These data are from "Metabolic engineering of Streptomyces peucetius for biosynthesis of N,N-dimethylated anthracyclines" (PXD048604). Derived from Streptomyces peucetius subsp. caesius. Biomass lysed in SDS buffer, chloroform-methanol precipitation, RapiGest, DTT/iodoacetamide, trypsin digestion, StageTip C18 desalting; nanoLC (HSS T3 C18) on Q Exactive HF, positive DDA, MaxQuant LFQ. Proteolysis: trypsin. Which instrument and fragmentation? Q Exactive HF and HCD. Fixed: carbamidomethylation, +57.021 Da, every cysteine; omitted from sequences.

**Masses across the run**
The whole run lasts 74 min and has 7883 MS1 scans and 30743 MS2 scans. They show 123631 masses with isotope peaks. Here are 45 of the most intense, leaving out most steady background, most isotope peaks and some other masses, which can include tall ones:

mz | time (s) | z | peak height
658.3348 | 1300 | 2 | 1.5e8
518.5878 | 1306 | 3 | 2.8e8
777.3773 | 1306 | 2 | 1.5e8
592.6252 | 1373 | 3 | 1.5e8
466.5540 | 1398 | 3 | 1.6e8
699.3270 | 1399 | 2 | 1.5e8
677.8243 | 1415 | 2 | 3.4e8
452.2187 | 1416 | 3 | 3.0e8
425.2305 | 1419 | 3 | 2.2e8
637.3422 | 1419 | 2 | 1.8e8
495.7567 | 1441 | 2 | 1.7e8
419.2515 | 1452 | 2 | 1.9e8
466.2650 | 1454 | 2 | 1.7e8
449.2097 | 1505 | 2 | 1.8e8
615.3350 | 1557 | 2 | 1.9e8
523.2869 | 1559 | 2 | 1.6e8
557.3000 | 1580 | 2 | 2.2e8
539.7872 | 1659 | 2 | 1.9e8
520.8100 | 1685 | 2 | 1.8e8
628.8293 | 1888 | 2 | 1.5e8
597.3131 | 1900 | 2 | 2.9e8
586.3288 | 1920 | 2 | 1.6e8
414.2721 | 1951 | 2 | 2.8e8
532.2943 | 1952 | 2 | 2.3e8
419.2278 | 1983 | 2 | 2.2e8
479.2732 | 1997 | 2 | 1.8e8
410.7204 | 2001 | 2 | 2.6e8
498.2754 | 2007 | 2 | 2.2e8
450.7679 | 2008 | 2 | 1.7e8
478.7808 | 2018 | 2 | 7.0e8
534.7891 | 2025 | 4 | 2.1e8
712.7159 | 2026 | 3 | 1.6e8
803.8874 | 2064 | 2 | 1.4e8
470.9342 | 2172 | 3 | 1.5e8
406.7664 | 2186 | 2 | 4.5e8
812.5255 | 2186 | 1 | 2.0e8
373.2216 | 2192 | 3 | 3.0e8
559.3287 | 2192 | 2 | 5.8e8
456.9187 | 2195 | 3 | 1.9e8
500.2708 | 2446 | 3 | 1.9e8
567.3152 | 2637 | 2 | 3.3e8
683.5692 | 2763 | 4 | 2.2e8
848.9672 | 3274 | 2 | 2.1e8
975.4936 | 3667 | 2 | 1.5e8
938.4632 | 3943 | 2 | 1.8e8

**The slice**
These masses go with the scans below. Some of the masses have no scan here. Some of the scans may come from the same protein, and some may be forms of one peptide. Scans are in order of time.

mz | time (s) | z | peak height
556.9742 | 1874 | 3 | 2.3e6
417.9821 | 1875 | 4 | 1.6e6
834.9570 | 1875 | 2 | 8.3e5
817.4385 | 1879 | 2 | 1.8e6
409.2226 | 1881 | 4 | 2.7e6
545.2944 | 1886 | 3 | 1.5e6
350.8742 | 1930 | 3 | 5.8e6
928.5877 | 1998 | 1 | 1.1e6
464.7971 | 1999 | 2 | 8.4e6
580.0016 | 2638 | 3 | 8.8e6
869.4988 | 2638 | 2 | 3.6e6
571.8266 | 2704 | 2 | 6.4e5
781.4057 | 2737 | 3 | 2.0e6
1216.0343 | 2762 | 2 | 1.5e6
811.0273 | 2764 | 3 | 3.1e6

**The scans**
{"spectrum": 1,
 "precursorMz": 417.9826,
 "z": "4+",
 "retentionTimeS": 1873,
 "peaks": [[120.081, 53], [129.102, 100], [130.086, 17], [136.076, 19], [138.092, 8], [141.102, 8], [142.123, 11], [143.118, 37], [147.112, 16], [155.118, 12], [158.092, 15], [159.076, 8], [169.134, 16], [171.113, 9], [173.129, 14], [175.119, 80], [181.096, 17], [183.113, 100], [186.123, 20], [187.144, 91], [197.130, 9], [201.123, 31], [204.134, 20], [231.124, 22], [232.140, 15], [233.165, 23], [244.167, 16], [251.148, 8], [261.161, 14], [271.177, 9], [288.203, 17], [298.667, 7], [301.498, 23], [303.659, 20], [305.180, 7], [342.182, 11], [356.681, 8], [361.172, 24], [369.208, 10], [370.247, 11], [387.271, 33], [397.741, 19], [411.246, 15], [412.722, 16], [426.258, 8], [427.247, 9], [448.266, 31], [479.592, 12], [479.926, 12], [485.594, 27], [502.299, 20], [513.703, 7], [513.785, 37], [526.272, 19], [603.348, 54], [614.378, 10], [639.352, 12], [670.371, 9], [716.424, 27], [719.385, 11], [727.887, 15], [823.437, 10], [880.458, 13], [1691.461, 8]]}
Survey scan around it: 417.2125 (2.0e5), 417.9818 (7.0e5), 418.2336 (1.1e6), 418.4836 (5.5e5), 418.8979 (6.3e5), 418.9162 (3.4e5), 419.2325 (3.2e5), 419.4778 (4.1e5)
Possible sequences:
* TIDSDRKHLTDVLR, almost certain
Interpreted peaks:
y(1)-17	158.09
y(1)	175.12
a(2)	187.14
b(2)-18	197.13
y(2)-17	271.18
y(2)	288.20
y(3)-17	370.25
y(3)	387.27
y(7)^2	427.25
y(12)^3	485.59
y(4)	502.30
y(5)	603.35
y(11)^2	670.37
y(6)	716.42
y(12)^2	727.89

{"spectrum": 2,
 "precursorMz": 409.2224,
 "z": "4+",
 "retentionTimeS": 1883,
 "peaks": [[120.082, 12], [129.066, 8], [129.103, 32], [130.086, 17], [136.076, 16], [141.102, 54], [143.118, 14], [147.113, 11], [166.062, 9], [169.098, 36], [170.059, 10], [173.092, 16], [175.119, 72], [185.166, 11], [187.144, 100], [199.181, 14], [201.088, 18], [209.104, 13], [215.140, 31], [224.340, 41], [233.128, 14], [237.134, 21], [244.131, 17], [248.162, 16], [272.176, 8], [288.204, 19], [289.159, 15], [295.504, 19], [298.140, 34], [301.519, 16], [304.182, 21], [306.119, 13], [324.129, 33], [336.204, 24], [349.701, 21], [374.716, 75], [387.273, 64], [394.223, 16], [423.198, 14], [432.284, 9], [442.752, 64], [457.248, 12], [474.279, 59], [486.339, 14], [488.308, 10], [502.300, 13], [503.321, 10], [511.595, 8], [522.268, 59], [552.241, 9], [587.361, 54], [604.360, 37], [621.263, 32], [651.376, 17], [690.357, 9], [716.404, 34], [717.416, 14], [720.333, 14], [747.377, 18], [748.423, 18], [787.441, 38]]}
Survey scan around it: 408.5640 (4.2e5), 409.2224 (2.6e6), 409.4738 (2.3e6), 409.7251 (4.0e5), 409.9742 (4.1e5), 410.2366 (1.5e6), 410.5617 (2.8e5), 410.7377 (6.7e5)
Possible sequences:
* VVHADIDPAEIGKNR, almost certain
Interpreted peaks:
y(1)	175.12
y(2)	289.16
y(8)^3	295.50
internal PAE	298.14
internal HAD	324.13
b(3)	336.20
y(6)-18^2	349.70
y(7)^2	394.22
internal VHAD	423.20
y(8)^2	442.75
y(4)-17	457.25
y(4)	474.28
b(5)	522.27
y(5)	587.36
y(6)	716.40
y(7)	787.44

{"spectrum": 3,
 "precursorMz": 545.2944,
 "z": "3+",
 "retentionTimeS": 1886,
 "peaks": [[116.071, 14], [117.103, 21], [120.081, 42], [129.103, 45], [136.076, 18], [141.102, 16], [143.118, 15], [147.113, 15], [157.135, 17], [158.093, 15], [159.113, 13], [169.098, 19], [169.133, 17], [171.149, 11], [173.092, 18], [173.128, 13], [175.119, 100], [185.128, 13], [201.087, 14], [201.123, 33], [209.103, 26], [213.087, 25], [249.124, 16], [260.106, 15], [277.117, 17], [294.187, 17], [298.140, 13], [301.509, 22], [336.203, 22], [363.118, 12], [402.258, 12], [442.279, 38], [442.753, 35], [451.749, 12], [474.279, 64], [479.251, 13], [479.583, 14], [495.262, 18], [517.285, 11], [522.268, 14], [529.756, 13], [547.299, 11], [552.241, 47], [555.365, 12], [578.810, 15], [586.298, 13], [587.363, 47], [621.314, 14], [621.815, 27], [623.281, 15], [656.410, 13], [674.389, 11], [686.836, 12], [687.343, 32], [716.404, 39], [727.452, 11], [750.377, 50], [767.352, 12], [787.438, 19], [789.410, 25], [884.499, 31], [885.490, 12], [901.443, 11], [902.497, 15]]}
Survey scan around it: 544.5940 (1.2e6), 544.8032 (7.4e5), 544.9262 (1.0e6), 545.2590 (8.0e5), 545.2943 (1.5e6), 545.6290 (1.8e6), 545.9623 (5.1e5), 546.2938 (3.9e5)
The same neutral mass as scan 2, in a different charge state and at about the same time. Shared peaks include that scan's b(3), b(5), y(1), y(4), y(5), y(6), y(7) and y(8)^2.
Possible sequences:
* VVHADIDPAEIGKNR, almost certain
Interpreted peaks:
y(1)-17	158.09
a(2)	171.15
y(1)	175.12
y(5)^2	294.19
internal PAE	298.14
b(3)	336.20
y(8)^2	442.75
y(4)	474.28
y(13)^3	479.25
y(13)^3 13C	479.58
b(5)	522.27
y(5)	587.36
y(6)	716.40
b(7)	750.38
y(7)	787.44
y(8)	884.50

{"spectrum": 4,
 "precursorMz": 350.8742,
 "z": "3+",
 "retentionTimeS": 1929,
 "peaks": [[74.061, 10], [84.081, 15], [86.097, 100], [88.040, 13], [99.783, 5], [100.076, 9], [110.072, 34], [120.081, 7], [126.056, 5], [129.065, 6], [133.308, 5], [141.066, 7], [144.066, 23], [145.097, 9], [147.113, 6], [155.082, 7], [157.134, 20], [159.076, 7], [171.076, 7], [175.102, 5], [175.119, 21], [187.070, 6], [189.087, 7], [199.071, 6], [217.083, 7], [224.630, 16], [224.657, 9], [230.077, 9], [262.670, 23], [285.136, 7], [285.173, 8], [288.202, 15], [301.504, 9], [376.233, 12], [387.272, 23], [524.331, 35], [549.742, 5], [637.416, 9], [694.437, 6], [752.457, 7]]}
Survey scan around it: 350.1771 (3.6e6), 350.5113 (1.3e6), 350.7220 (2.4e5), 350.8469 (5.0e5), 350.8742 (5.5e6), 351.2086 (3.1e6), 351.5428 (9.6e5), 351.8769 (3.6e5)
Possible sequences:
* QAGAAPAPVLR, less likely
Interpreted peaks:
imm. L/I	86.10
y(1)	175.12
y(2)	288.20
y(3)	387.27

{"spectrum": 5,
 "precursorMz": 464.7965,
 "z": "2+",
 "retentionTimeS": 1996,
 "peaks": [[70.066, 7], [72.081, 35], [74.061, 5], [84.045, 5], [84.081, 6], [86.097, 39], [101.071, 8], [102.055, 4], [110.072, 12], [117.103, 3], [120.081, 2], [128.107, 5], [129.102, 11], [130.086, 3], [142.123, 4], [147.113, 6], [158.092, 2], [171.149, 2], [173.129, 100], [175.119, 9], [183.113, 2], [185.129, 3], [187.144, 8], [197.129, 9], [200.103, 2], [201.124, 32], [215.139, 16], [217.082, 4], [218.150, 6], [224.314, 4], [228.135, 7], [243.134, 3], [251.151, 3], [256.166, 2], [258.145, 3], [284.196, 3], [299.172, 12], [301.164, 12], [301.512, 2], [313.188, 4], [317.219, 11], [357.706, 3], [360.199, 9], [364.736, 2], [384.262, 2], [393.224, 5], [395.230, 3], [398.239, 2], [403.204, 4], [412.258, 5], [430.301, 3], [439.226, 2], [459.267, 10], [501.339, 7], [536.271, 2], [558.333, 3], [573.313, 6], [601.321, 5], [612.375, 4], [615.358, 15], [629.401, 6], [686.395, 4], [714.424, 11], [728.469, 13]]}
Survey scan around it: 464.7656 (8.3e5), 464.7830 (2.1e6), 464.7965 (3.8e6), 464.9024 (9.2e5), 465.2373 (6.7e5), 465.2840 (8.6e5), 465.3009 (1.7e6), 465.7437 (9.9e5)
Possible sequences:
* TVVQAIVAK, almost certain
Source protein: Membrane protein insertase YidC (yidC, A0ABY6I8F9)
Interpreted peaks:
imm. V	72.08
a(1)	74.06
imm. Q-17	84.05
imm. K-17	84.08
imm. L/I	86.10
imm. Q	101.07
y(1)-18	129.10
y(1)-17	130.09
y(1)	147.11
a(2)	173.13
b(2)-18	183.11
internal AI	185.13
internal QA	200.10
b(2)	201.12
y(2)	218.15
internal VQ	228.14
internal AIV	284.20
internal VQA	299.17
internal QAI	313.19
y(3)	317.22
y(7)^2	364.74
internal VVQA	398.24
internal VQAI	412.26
y(4)	430.30
y(5)	501.34
b(6)	612.38
y(6)	629.40
y(7)	728.47
Probable second peptide in the scan: LTVGVVGAGR (2+), giving y(1) 175.12, b(2) 215.14, y(4) 360.20, y(5) 459.27, y(6) 558.33, y(7) 615.36, y(8) 714.42

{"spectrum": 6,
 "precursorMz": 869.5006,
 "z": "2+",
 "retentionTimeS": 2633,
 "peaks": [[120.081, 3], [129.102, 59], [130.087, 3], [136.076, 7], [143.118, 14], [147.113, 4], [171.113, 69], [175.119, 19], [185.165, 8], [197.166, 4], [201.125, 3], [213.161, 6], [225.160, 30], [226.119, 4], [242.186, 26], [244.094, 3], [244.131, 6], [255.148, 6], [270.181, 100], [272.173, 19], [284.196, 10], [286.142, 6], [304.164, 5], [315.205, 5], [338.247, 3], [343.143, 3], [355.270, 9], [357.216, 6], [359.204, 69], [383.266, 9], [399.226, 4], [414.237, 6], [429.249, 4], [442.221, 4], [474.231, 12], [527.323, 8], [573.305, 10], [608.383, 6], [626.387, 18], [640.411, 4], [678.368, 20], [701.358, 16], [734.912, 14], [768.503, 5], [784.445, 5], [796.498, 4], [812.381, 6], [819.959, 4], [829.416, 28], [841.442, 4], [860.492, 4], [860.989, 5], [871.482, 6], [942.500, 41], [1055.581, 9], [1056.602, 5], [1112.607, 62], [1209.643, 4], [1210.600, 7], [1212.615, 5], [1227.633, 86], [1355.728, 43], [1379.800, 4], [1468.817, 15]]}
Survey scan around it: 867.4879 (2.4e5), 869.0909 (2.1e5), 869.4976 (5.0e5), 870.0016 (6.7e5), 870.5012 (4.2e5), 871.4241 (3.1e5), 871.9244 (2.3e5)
Possible sequences:
* VAVLKDGLLQQVDSPR, almost certain
Source protein: Sn-glycerol-3-phosphate ABC transporter ATP-binding protein UgpC (ugpC, A0ABY6I7G6)
Interpreted peaks:
a(2)	143.12
b(2)	171.11
y(1)	175.12
internal VL-28	185.17
internal VL	213.16
a(3)	242.19
internal KD	244.13
y(2)-17	255.15
b(3)	270.18
y(2)	272.17
internal AVL	284.20
internal DGL	286.14
a(4)	355.27
internal LKD	357.22
y(3)	359.20
b(4)	383.27
internal DGLL	399.23
internal LKDG	414.24
y(4)	474.23
y(5)	573.31
b(6)-18	608.38
b(6)	626.39
y(12)^2	678.37
y(6)	701.36
y(13)^2	734.91
a(8)	768.50
y(14)^2	784.45
b(8)	796.50
y(15)^2	819.96
y(7)	829.42
p-18^2	860.49
p-17^2	860.99
y(8)	942.50
y(9)	1055.58
y(10)	1112.61
y(11)-17	1210.60
y(11)	1227.63
y(12)	1355.73
b(13)	1379.80
y(13)	1468.82

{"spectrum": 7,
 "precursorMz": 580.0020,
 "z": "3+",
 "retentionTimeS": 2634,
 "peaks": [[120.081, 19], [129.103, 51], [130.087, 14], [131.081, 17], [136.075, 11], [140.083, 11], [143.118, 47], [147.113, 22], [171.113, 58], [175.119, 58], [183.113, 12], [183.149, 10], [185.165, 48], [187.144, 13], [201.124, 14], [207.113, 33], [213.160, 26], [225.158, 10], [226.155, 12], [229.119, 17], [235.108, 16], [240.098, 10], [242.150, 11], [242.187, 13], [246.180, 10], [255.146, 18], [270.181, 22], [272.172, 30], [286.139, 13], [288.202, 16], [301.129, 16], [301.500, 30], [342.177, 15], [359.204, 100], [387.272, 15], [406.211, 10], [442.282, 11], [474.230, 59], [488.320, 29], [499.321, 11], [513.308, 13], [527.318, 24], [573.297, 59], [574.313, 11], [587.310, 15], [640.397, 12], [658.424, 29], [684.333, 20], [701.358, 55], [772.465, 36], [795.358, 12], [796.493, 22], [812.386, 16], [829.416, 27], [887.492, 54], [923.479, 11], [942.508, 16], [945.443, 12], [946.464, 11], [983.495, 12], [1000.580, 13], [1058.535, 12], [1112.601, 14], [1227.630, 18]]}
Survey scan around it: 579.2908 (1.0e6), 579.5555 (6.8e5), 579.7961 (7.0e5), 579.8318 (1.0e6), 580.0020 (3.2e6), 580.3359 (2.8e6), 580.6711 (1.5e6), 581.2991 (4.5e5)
The same neutral mass as scan 6, at another charge and at about the same time. The peaks in common include scan 6's y(3), y(4), y(5), y(6), y(7), y(8), y(10) and y(11).
Possible sequences:
* VAVLKDGLLQQVDSPR, almost certain
Source protein: Sn-glycerol-3-phosphate ABC transporter ATP-binding protein UgpC (ugpC, A0ABY6I7G6)
Interpreted peaks:
a(2)	143.12
b(2)	171.11
y(1)	175.12
internal VL-28	185.17
internal VL	213.16
internal LQ	242.15
a(3)	242.19
y(2)-17	255.15
b(3)	270.18
y(2)	272.17
internal DGL	286.14
y(3)-17	342.18
y(3)	359.20
y(7)-18^2	406.21
y(4)	474.23
y(5)	573.30
y(6)-17	684.33
y(6)	701.36
b(8)	796.49
y(7)-17	812.39
y(7)	829.42
y(8)	942.51
y(10)	1112.60
y(11)	1227.63

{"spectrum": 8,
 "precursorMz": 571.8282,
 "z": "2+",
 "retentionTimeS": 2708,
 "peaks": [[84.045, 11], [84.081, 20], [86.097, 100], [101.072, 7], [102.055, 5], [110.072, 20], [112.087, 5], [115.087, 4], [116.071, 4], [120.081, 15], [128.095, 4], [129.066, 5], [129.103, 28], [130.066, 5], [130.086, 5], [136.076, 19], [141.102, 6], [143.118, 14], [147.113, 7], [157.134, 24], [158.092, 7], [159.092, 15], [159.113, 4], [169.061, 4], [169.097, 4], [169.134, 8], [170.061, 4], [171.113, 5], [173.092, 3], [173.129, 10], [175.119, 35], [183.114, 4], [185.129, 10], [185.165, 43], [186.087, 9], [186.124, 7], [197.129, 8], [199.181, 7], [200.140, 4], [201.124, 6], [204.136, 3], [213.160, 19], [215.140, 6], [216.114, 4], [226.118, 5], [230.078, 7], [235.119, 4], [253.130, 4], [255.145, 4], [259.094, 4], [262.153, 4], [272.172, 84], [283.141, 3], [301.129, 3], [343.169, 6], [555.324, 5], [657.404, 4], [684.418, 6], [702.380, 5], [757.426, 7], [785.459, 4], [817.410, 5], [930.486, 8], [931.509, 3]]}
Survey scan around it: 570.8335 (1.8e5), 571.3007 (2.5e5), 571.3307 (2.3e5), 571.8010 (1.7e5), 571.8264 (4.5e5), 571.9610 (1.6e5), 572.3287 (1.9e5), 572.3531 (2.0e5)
Possible sequences:
* LVLDTLTDPR, more likely than not
Interpreted peaks:
imm. L/I	86.10
imm. R-17	112.09
y(1)-17	158.09
y(1)	175.12
a(2)	185.17
internal TL-18	197.13
b(2)	213.16
internal TL	215.14
y(2)-17	255.15
y(2)	272.17
y(6)	702.38
y(7)	817.41
y(8)	930.49

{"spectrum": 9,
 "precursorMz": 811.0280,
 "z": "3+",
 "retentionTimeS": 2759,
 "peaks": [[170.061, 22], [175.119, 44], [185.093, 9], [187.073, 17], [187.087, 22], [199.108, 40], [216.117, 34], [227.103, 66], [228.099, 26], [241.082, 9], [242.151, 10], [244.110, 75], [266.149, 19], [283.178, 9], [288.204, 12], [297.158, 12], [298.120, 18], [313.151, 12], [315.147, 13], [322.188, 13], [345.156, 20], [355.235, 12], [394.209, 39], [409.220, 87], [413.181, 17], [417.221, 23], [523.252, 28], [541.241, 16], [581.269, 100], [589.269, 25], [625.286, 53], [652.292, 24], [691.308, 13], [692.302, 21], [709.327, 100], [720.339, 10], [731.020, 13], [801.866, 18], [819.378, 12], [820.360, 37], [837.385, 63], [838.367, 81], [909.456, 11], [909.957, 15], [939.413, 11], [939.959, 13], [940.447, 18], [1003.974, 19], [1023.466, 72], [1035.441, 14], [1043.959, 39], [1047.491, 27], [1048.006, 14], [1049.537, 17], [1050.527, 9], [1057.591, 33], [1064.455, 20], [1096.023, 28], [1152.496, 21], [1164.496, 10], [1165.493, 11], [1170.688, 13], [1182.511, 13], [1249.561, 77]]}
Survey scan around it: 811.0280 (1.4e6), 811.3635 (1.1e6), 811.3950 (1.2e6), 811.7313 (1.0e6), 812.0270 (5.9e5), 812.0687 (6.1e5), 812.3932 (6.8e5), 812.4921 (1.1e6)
Possible sequences:
* GWTPPAQEEGEPEWQQGDSFR, almost certain
Interpreted peaks:
y(1)	175.12
internal EG	187.07
internal TP	199.11
internal EP	227.10
b(2)	244.11
internal PPA	266.15
internal PAQ	297.16
internal WQ	315.15
y(2)	322.19
b(3)	345.16
internal PPAQ	394.21
y(3)	409.22
internal PEW	413.18
internal PPAQE	523.25
internal PEWQ	541.24
y(5)	581.27
y(10)^2	625.29
internal PPAQEE	652.29
y(6)-17	692.30
y(6)	709.33
y(7)-18	819.38
y(7)-17	820.36
y(7)	837.39
y(8)	1023.47
y(18)^2	1043.96
b(11)-18	1164.50
b(11)-18 13C	1165.49
b(11)	1182.51
y(10)	1249.56

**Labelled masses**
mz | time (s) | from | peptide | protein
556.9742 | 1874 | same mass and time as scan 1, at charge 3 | TIDSDRKHLTDVLR | -
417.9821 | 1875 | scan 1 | TIDSDRKHLTDVLR | -
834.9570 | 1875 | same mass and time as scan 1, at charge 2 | TIDSDRKHLTDVLR | -
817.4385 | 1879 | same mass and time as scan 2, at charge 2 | VVHADIDPAEIGKNR | -
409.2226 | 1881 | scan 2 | VVHADIDPAEIGKNR | -
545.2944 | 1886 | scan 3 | VVHADIDPAEIGKNR | -
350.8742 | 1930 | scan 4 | QAGAAPAPVLR (only a guess) | -
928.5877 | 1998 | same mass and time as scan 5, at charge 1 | TVVQAIVAK | yidC
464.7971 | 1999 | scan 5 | TVVQAIVAK | yidC
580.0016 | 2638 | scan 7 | VAVLKDGLLQQVDSPR | ugpC
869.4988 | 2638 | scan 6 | VAVLKDGLLQQVDSPR | ugpC
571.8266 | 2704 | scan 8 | LVLDTLTDPR (uncertain) | -
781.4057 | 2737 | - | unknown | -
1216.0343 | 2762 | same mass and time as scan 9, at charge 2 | GWTPPAQEEGEPEWQQGDSFR | -
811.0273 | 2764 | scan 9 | GWTPPAQEEGEPEWQQGDSFR | -